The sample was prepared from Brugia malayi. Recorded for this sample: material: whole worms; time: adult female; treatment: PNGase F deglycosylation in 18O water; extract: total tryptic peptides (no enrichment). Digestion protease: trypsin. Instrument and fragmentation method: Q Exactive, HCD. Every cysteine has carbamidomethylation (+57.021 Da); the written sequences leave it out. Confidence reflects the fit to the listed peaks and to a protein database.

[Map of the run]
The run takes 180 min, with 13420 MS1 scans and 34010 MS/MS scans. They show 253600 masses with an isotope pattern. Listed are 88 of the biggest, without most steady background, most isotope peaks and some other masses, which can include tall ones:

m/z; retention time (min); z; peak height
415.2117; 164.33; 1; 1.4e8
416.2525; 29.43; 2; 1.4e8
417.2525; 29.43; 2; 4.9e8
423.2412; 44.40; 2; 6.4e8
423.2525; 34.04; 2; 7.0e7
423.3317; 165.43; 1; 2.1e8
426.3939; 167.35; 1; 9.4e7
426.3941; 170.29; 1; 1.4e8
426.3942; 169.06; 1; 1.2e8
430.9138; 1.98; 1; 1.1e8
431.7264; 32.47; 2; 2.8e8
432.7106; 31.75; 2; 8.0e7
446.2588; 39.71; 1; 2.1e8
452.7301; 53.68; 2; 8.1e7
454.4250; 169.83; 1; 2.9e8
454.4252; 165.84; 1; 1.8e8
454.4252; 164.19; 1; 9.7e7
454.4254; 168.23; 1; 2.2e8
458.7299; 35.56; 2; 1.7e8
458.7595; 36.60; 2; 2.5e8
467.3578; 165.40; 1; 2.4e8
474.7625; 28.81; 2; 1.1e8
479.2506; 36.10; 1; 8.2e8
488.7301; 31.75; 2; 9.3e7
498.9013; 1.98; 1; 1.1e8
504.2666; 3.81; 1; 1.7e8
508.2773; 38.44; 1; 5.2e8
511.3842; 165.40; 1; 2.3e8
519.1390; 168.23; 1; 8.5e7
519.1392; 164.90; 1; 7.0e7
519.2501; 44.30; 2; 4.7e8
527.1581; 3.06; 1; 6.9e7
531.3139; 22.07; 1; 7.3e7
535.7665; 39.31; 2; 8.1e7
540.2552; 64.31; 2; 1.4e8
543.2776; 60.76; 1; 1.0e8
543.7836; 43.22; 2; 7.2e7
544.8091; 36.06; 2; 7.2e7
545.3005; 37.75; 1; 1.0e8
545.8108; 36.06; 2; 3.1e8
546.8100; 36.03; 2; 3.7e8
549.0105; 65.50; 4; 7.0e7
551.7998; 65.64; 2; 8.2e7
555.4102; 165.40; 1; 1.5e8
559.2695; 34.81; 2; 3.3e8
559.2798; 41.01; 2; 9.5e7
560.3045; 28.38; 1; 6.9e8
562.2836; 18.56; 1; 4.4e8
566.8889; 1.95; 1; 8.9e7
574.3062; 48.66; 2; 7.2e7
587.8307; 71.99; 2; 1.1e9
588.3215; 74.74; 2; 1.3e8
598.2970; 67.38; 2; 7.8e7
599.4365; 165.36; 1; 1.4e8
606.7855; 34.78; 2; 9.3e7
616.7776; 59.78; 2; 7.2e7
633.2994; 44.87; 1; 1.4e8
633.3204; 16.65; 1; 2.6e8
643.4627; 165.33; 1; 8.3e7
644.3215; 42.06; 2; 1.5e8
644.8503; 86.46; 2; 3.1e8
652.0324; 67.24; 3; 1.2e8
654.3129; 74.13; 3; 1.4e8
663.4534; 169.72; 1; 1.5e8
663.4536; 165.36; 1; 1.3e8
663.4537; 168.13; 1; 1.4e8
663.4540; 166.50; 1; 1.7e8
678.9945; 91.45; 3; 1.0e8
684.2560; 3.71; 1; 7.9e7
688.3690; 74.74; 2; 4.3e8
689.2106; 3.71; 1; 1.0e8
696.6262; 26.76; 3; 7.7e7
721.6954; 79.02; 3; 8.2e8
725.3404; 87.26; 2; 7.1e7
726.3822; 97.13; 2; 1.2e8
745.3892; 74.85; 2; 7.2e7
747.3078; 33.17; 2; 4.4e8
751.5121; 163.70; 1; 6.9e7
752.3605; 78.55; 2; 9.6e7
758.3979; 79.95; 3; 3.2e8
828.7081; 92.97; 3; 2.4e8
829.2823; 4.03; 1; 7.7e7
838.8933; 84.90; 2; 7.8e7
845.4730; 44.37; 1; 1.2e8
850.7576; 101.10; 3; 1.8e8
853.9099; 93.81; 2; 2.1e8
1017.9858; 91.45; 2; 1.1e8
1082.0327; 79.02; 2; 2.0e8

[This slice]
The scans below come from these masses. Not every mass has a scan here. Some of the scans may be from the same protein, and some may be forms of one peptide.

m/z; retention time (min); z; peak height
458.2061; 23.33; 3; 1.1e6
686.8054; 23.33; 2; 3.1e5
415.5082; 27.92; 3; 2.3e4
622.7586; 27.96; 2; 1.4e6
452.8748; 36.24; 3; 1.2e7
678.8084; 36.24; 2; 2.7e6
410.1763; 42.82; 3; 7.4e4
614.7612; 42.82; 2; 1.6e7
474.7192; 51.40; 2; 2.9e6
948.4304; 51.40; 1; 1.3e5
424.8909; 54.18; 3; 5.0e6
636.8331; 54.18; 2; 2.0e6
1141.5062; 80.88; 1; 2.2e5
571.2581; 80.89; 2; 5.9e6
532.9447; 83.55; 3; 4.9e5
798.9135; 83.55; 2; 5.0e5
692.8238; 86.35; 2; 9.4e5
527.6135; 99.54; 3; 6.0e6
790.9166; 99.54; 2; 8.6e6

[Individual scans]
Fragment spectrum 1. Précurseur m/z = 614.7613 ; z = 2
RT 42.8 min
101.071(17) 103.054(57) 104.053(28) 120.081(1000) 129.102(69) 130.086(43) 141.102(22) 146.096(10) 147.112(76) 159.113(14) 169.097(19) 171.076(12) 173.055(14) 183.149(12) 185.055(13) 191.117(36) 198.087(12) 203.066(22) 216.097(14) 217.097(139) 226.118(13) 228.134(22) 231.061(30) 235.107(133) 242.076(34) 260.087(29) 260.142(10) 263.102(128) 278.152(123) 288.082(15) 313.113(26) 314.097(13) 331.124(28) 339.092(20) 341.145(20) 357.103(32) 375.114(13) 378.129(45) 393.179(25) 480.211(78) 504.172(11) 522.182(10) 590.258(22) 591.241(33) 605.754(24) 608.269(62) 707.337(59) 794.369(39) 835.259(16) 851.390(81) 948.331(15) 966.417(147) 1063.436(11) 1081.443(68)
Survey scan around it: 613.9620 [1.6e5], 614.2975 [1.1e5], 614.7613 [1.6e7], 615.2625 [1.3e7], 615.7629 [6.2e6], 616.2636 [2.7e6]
Likeliest peptide: FDDGSVQSDMK [near certain, 99%]
Source protein: Heat shock 70 kDa protein (HSP70, P27541)
Matched peaks: 101.071 Imm-Q, 104.053 Imm-M, 120.081 Imm-F, 129.102 y1-H2O+, 130.086 y1-NH3+, 147.112 y1+, 173.055 internal DG, 185.055 internal SD-H2O, 198.087 internal QS-H2O, 203.066 internal SD, 216.097 internal QS, 228.134 internal VQ, 231.061 internal DD, 235.107 a2+, 242.076 internal DGS-H2O, 260.087 internal DGS, 260.142 y2-H2O+, 263.102 b2+, 278.152 y2+, 288.082 internal DDG, 313.113 internal QSD-H2O, 331.124 internal QSD, 375.114 internal DDGS, 378.129 b3+, 393.179 y3+, 480.211 y4+, 504.172 b5-H2O+, 522.182 b5+, 590.258 y5-H2O+, 591.241 y5-NH3+, 605.754 precursor-H2O++, 608.269 y5+, 707.337 y6+, 794.369 y7+, 851.390 y8+, 966.417 y9+, 1063.436 y10-H2O+, 1081.443 y10+

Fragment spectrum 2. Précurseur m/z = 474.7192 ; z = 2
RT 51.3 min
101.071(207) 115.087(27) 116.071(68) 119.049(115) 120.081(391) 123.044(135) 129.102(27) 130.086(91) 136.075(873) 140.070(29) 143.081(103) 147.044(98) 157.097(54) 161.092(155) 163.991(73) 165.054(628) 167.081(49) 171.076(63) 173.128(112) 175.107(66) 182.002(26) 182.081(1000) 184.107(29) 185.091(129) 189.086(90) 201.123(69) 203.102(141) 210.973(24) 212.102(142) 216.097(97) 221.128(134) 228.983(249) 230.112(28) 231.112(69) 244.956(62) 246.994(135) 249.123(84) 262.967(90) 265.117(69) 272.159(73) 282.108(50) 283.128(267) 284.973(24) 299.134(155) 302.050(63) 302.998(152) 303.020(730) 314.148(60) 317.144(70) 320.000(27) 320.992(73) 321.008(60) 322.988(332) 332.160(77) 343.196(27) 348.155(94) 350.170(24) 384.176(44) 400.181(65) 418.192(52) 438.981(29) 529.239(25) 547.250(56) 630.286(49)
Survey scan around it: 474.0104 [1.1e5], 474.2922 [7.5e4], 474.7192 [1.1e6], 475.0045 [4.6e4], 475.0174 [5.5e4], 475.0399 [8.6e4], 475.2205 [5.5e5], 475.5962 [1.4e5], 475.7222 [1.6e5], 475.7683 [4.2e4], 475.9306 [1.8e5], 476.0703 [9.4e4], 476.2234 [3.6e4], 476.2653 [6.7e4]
Likeliest peptide: TSQTFTTY [near certain, 99%]
Source protein: a variant or close relative of Heat shock 70 kDa protein (HSP70, P27541)
Matched peaks: 101.071 Imm-Q, 120.081 Imm-F, 136.075 Imm-Y, 161.092 a2+, 171.076 b2-H2O+, 182.081 y1+, 189.086 b2+, 265.117 y2-H2O+, 283.128 y2+, 299.134 b3-H2O+, 317.144 b3+, 332.160 internal TFT-H2O, 350.170 internal TFT, 384.176 y3+, 400.181 b4-H2O+, 418.192 b4+, 547.250 b5-H2O+

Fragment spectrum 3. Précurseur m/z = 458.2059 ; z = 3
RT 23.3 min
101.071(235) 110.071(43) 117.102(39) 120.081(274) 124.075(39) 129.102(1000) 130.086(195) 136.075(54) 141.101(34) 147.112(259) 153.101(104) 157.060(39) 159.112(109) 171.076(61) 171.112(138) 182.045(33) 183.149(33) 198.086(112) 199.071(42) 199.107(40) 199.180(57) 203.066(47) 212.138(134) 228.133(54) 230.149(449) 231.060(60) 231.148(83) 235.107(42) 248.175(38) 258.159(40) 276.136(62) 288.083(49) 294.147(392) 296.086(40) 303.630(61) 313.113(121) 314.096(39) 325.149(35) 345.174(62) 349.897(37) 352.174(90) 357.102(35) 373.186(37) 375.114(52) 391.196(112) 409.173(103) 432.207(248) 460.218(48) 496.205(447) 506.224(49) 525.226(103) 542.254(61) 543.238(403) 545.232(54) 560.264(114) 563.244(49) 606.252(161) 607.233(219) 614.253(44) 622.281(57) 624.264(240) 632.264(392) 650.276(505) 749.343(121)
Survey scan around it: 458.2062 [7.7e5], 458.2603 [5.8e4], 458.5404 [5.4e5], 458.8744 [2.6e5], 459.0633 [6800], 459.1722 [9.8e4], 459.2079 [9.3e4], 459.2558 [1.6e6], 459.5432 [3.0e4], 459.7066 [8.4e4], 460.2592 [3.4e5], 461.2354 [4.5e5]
Likeliest peptide: KFDDGSVQSDM[Oxidation]K [near certain, 99%]
Source protein: Heat shock 70 kDa protein (HSP70, P27541)
Matched peaks: 101.071 Imm-Q, 120.081 Imm-F, 129.102 y1-H2O+, 130.086 y1-NH3+, 147.112 y1+, 203.066 internal SD, 228.133 internal VQ, 230.149 y2-CH4SO+, 231.060 internal DD, 248.175 a2+, 258.159 b2-H2O+, 276.136 y2-H2O+, 288.083 internal DDG, 294.147 y2+, 303.630 y5-H2O++, 345.174 y3-CH4SO+, 373.186 b3-H2O+, 375.114 internal DDGS, 391.196 b3+, 409.173 y3+, 432.207 y4-CH4SO+, 496.205 y4+, 506.224 b4+, 545.232 b5-H2O+, 560.264 y5-CH4SO+, 563.244 b5+, 606.252 y5-H2O+, 607.233 y5-NH3+, 622.281 a6+, 624.264 y5+, 632.264 b6-H2O+, 650.276 b6+, 749.343 b7+

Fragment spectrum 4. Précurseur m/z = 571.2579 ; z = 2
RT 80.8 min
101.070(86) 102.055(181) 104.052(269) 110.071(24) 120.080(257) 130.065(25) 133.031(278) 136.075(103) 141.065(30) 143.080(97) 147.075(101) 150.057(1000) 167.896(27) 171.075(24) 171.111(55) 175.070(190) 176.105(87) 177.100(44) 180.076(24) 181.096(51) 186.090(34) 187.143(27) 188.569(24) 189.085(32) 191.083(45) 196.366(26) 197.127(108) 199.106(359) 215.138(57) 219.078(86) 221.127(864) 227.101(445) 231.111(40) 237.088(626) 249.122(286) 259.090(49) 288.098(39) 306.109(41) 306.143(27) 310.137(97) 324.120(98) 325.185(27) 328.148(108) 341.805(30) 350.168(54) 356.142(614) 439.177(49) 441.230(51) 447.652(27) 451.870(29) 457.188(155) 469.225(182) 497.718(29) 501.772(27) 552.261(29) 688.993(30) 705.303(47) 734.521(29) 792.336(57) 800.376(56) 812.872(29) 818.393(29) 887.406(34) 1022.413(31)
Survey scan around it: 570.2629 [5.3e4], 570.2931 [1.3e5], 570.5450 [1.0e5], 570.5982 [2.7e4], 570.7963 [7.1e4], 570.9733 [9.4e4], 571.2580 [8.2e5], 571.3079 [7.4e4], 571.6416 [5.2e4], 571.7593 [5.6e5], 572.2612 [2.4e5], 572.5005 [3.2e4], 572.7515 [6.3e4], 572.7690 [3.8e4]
Likeliest peptide: TFTPEEISSM [near certain, 99%]
Source protein: Heat shock 70 kDa protein (HSP70, P27541)
Matched peaks: 102.055 Imm-E, 104.052 Imm-M, 120.080 Imm-F, 147.075 internal SS-CO, 150.057 y1+, 171.111 internal TP-CO, 175.070 internal SS, 181.096 internal TP-H2O, 199.106 internal TP, 219.078 y2-H2O+, 221.127 a2+, 227.101 internal PE, 231.111 b2-H2O+, 237.088 y2+, 249.122 b2+, 259.090 internal EE, 306.109 y3-H2O+, 310.137 internal TPE-H2O, 324.120 y3+, 328.148 internal TPE, 350.168 b3+, 356.142 internal PEE, 457.188 internal TPEE, 469.225 internal PEEI, 705.303 b6+, 792.336 y7+, 800.376 b7-H2O+, 818.393 b7+, 887.406 b8-H2O+

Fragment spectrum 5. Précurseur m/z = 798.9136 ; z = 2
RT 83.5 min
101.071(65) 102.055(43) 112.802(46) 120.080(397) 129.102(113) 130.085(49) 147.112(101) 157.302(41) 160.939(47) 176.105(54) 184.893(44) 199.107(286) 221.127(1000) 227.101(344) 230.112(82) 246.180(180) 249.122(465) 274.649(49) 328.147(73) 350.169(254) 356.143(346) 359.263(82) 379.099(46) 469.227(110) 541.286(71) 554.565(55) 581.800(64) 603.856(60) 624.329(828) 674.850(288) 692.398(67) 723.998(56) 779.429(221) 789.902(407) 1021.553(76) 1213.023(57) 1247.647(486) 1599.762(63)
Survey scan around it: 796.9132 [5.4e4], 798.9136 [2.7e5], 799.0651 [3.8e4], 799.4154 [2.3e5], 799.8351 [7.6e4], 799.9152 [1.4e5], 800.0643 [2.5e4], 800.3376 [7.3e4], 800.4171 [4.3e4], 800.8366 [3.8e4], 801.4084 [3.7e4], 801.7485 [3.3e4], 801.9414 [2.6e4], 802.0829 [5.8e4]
Relative to scan 4, the neutral mass is about 455.31 Da heavier. The peaks in common include that scan's b2+ and b3+. Shifted by that mass: scan 4's y2+ to 692.398 (y6+ here), y3+ to 779.429 (y7+ here), y7+ to 1247.647 (y11+ here).
Likeliest peptide: TFTPEEISSM[Oxidation]VLVK [near certain, 99%]
Source protein: Heat shock 70 kDa protein (HSP70, P27541)
Matched peaks: 102.055 Imm-E, 120.080 Imm-F, 129.102 y1-H2O+, 130.085 y1-NH3+, 147.112 y1+, 199.107 internal TP, 221.127 a2+, 227.101 internal PE, 246.180 y2+, 249.122 b2+, 328.147 internal TPE, 350.169 b3+, 356.143 internal PEE, 359.263 y3+, 469.227 internal PEEI, 624.329 y11++, 674.850 y12++, 692.398 y6+, 779.429 y7+, 789.902 precursor-H2O++, 1021.553 y9+, 1247.647 y11+

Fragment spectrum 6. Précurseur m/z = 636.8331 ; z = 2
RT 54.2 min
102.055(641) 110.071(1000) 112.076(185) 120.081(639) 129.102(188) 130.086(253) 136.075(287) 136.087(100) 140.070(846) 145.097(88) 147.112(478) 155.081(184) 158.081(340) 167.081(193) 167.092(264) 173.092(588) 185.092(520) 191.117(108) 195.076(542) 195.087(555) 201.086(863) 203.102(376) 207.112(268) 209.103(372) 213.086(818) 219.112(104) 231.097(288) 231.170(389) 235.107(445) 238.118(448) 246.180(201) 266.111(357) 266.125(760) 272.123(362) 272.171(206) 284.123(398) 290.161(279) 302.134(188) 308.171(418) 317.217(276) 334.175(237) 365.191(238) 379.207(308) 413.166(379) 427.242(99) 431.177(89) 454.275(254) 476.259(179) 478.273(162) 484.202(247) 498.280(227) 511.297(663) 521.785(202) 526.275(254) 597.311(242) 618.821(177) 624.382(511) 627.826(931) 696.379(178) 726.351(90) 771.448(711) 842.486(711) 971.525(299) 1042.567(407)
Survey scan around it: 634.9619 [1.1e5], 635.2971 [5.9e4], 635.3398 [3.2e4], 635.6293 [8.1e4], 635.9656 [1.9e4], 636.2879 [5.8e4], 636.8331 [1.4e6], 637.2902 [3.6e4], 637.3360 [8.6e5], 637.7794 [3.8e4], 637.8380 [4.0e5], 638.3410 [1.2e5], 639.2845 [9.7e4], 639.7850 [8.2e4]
Likeliest peptide: ETAEAFLGHAVK [near certain, 99%]
Source protein: Heat shock 70 kDa protein (HSP70, P27541)
Matched peaks: 102.055 a1+, 110.071 Imm-H, 120.081 Imm-F, 129.102 y1-H2O+, 130.086 y1-NH3+, 145.097 internal TA-CO, 147.112 y1+, 155.081 internal TA-H2O, 167.092 internal GH-CO, 173.092 internal TA, 191.117 internal AF-CO, 195.087 internal GH, 201.086 internal AE, 203.102 a2+, 209.103 internal HA, 213.086 b2-H2O+, 219.112 internal AF, 231.097 b2+, 246.180 y2+, 266.125 internal GHA, 272.123 internal AEA, 284.123 b3-H2O+, 302.134 b3+, 308.171 internal LGH, 317.217 y3+, 365.191 internal GHAV, 379.207 internal LGHA, 413.166 b4-H2O+, 431.177 b4+, 454.275 y4+, 484.202 b5-H2O+, 511.297 y5+, 521.785 y10++, 624.382 y6+, 627.826 precursor-H2O++, 771.448 y7+, 842.486 y8+, 971.525 y9+, 1042.567 y10+

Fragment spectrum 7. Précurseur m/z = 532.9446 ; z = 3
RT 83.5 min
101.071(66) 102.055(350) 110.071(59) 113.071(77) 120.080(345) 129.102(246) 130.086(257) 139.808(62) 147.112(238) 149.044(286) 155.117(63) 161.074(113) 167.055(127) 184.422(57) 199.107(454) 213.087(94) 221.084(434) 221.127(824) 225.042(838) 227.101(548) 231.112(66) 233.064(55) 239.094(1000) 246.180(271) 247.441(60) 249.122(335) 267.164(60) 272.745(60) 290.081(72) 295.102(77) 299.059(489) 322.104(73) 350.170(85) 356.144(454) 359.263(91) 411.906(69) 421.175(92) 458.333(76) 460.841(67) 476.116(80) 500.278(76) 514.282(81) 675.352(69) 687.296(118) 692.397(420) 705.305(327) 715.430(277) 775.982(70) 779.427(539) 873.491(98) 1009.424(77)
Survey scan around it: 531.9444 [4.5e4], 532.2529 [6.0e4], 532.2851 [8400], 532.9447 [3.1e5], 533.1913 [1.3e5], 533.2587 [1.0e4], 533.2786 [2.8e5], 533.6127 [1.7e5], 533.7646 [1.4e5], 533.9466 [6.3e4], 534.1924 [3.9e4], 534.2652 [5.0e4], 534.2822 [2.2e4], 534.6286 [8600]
The same neutral mass as scan 5, in a different charge state and at about the same time. The peaks in common include scan 5's b2+, b3+, y1+, y2+, y3+, y6+ and y7+.
Likeliest peptide: TFTPEEISSM[Oxidation]VLVK [near certain, 99%]
Source protein: Heat shock 70 kDa protein (HSP70, P27541)
Matched peaks: 102.055 Imm-E, 120.080 Imm-F, 129.102 y1-H2O+, 130.086 y1-NH3+, 147.112 y1+, 221.127 a2+, 231.112 b2-H2O+, 246.180 y2+, 249.122 b2+, 322.104 internal SSM[Oxidation], 350.170 b3+, 356.144 internal PEE, 359.263 y3+, 421.175 internal SSM[Oxidation]V, 458.333 y4+, 687.296 b6-H2O+, 692.397 y6+, 705.305 b6+, 715.430 y7-CH4SO+, 779.427 y7+

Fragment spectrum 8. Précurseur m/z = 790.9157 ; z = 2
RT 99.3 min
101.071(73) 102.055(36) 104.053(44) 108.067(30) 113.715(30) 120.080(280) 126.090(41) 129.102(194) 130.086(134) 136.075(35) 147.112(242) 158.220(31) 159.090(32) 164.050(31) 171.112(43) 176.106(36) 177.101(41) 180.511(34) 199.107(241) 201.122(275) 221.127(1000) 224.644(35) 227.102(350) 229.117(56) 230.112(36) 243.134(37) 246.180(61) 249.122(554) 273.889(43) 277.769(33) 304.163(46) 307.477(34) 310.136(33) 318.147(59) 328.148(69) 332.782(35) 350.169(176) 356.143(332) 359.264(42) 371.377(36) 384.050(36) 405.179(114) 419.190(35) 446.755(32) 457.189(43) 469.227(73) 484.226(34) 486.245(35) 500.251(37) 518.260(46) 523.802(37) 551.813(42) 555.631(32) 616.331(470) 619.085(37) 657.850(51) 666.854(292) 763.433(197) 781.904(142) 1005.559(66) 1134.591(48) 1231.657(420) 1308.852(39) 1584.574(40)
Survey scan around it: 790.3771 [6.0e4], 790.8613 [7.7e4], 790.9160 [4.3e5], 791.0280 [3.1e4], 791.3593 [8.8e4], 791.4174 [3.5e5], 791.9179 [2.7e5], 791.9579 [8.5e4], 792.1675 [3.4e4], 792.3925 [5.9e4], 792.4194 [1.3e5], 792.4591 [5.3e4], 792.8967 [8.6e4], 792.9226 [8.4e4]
Against scan 7, this peptide measures about 16.00 Da lighter. Shared peaks include scan 7's b2+, b3+, y1+, y2+ and y3+. Moved by the same mass: scan 7's y7+ to 763.433.
Likeliest peptide: TFTPEEISSMVLVK [near certain, 99%]
Source protein: Heat shock 70 kDa protein (HSP70, P27541)
Matched peaks: 102.055 Imm-E, 104.053 Imm-M, 120.080 Imm-F, 129.102 y1-H2O+, 130.086 y1-NH3+, 147.112 y1+, 171.112 internal TP-CO, 199.107 internal TP, 201.122 internal IS, 221.127 a2+, 227.102 internal PE, 243.134 internal EI, 246.180 y2+, 249.122 b2+, 310.136 internal TPE-H2O, 318.147 internal SMV, 328.148 internal TPE, 350.169 b3+, 356.143 internal PEE, 359.264 y3+, 405.179 internal SSMV, 457.189 internal TPEE, 469.227 internal PEEI, 616.331 y11++, 657.850 y12-H2O++, 666.854 y12++, 763.433 y7+, 781.904 precursor-H2O++, 1005.559 y9+, 1134.591 y10+, 1231.657 y11+

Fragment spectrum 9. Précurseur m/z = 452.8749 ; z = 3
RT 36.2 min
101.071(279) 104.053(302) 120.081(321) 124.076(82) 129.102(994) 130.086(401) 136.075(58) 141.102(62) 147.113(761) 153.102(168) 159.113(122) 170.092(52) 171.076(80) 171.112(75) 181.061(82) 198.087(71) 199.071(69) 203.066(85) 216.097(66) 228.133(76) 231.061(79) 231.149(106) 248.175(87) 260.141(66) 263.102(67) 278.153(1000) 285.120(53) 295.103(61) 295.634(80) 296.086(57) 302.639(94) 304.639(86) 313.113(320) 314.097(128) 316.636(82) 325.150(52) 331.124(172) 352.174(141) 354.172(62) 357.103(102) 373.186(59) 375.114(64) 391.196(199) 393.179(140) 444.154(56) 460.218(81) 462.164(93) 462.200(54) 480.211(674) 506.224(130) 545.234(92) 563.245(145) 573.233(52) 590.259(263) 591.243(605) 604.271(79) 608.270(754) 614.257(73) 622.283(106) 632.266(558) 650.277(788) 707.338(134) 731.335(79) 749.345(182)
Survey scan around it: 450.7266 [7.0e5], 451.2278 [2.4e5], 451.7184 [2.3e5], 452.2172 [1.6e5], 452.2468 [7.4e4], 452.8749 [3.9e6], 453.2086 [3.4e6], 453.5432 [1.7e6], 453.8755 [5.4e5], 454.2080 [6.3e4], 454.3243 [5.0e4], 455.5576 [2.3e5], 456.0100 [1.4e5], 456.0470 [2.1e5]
Against scan 3, the neutral mass is about 15.99 Da lighter. Recurring here: that scan's b3+, b4+, b5+, b6+, b7+ and y1+. Shifted by that mass: scan 3's y2+ to 278.153, y3+ to 393.179, y4+ to 480.211, y5+ to 608.270.
Likeliest peptide: KFDDGSVQSDMK [near certain, 99%]
Source protein: Heat shock 70 kDa protein (HSP70, P27541)
Matched peaks: 101.071 Imm-Q, 104.053 Imm-M, 120.081 Imm-F, 129.102 y1-H2O+, 130.086 y1-NH3+, 147.113 y1+, 198.087 internal QS-H2O, 203.066 internal SD, 216.097 internal QS, 228.133 internal VQ, 231.061 internal DD, 248.175 a2+, 260.141 y2-H2O+, 263.102 internal FD, 278.153 y2+, 295.634 y5-H2O++, 304.639 y5++, 313.113 internal QSD-H2O, 316.636 b6-H2O++, 331.124 internal QSD, 354.172 y6++, 373.186 b3-H2O+, 375.114 internal DDGS, 391.196 b3+, 393.179 y3+, 462.164 internal QSDM, 462.200 y4-H2O+, 480.211 y4+, 506.224 b4+, 545.234 b5-H2O+, 563.245 b5+, 590.259 y5-H2O+, 591.243 y5-NH3+, 608.270 y5+, 622.283 a6+, 632.266 b6-H2O+, 650.277 b6+, 707.338 y6+, 731.335 b7-H2O+, 749.345 b7+

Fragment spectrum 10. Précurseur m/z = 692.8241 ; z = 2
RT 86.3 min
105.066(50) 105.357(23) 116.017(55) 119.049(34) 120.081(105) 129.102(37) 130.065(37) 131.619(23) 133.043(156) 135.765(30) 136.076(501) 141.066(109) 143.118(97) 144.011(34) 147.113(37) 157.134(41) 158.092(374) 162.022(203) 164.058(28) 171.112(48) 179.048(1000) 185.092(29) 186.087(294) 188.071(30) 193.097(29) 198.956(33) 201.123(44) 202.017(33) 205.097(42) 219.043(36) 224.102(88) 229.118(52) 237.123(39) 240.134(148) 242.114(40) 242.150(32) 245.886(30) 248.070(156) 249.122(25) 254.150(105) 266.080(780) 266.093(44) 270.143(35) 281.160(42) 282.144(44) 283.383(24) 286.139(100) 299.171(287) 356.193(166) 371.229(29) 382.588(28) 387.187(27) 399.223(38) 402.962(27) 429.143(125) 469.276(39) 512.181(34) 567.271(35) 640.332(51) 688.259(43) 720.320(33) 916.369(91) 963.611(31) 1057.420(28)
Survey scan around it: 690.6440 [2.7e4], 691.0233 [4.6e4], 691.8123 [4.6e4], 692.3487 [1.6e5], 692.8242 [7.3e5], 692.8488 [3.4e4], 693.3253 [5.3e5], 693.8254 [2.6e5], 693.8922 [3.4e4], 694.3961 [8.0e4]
Likeliest peptide: NAIGIDLGTTYSC [near certain, 99%]
Source protein: Heat shock 70 kDa protein (HSP70, P27541)
Matched peaks: 133.043 Imm-C(cam), 136.076 Imm-Y, 143.118 internal IG-CO, 158.092 a2+, 171.112 internal IG, 179.048 y1+, 186.087 b2+, 201.123 internal ID-CO, 229.118 internal ID, 242.150 internal AIG, 248.070 y2-H2O+, 266.080 y2+, 281.160 b3-H2O+, 282.144 b3-NH3+, 286.139 internal GID, 299.171 b3+, 356.193 b4+, 387.187 internal DLGT, 399.223 internal IGID, 429.143 y3+, 469.276 b5+, 512.181 y4-H2O+, 567.271 b6-NH3+, 688.259 y6+, 916.369 y8+

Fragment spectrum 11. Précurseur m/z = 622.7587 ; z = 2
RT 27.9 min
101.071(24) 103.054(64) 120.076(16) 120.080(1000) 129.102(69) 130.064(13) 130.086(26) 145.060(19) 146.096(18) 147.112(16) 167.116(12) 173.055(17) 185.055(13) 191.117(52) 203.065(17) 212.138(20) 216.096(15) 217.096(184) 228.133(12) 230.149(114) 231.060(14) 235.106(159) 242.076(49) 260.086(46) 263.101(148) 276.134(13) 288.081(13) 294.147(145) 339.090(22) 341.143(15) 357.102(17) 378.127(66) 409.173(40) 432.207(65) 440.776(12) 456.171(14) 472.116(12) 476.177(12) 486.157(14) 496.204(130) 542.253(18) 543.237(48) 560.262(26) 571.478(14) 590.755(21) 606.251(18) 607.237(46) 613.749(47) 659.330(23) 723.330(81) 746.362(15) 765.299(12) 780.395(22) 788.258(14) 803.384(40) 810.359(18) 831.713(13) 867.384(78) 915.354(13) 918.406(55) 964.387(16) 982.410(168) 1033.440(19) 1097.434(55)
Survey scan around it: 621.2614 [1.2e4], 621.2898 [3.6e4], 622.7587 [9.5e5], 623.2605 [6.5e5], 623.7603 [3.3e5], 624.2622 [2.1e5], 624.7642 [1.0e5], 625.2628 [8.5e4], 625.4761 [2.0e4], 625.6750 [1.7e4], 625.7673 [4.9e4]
Relative to scan 1, the neutral mass is about 15.99 Da heavier. Recurring here: that scan's b2+, b3+ and y1+. Moved by the same mass: that scan's y2+ to 294.147, y3+ to 409.173, y4+ to 496.204, y6+ to 723.330, y7+ to 810.359.
Likeliest peptide: FDDGSVQSDM[Oxidation]K [near certain, 99%]
Source protein: Heat shock 70 kDa protein (HSP70, P27541)
Matched peaks: 101.071 Imm-Q, 120.080 Imm-F, 129.102 y1-H2O+, 130.086 y1-NH3+, 145.060 internal GS, 147.112 y1+, 173.055 internal DG, 185.055 internal SD-H2O, 203.065 internal SD, 216.096 internal QS, 228.133 internal VQ, 230.149 y2-CH4SO+, 231.060 internal DD, 235.106 a2+, 242.076 internal DGS-H2O, 260.086 internal DGS, 263.101 b2+, 276.134 y2-H2O+, 288.081 internal DDG, 294.147 y2+, 378.127 b3+, 409.173 y3+, 432.207 y4-CH4SO+, 496.204 y4+, 560.262 y5-CH4SO+, 590.755 precursor-CH4SO++, 606.251 y5-H2O+, 607.237 y5-NH3+, 613.749 precursor-H2O++, 659.330 y6-CH4SO+, 723.330 y6+, 746.362 y7-CH4SO+, 803.384 y8-CH4SO+, 810.359 y7+, 867.384 y8+, 918.406 y9-CH4SO+, 982.410 y9+, 1033.440 y10-CH4SO+, 1097.434 y10+

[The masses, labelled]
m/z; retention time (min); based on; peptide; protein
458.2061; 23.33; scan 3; KFDDGSVQSDM[Oxidation]K; HSP70
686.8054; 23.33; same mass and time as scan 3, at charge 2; KFDDGSVQSDM[Oxidation]K; HSP70
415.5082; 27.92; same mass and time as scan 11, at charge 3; FDDGSVQSDM[Oxidation]K; HSP70
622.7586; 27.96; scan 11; FDDGSVQSDM[Oxidation]K; HSP70
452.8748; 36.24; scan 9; KFDDGSVQSDMK; HSP70
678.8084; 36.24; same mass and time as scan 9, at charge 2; KFDDGSVQSDMK; HSP70
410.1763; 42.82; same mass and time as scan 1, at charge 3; FDDGSVQSDMK; HSP70
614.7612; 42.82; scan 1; FDDGSVQSDMK; HSP70
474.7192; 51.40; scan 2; TSQTFTTY; a variant or close relative of HSP70
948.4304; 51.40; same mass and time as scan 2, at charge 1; TSQTFTTY; a variant or close relative of HSP70
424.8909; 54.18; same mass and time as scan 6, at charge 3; ETAEAFLGHAVK; HSP70
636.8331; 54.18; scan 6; ETAEAFLGHAVK; HSP70
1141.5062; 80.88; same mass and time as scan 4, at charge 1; TFTPEEISSM; HSP70
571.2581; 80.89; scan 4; TFTPEEISSM; HSP70
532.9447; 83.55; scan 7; TFTPEEISSM[Oxidation]VLVK; HSP70
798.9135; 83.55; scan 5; TFTPEEISSM[Oxidation]VLVK; HSP70
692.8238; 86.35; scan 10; NAIGIDLGTTYSC; HSP70
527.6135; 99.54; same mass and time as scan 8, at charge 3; TFTPEEISSMVLVK; HSP70
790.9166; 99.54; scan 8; TFTPEEISSMVLVK; HSP70

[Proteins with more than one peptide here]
- Scans 1, 2, 3, 4, 5, 6, 7, 8, 9, 10 and 11: 7 peptides of Heat shock 70 kDa protein (HSP70, P27541) or of its close relatives.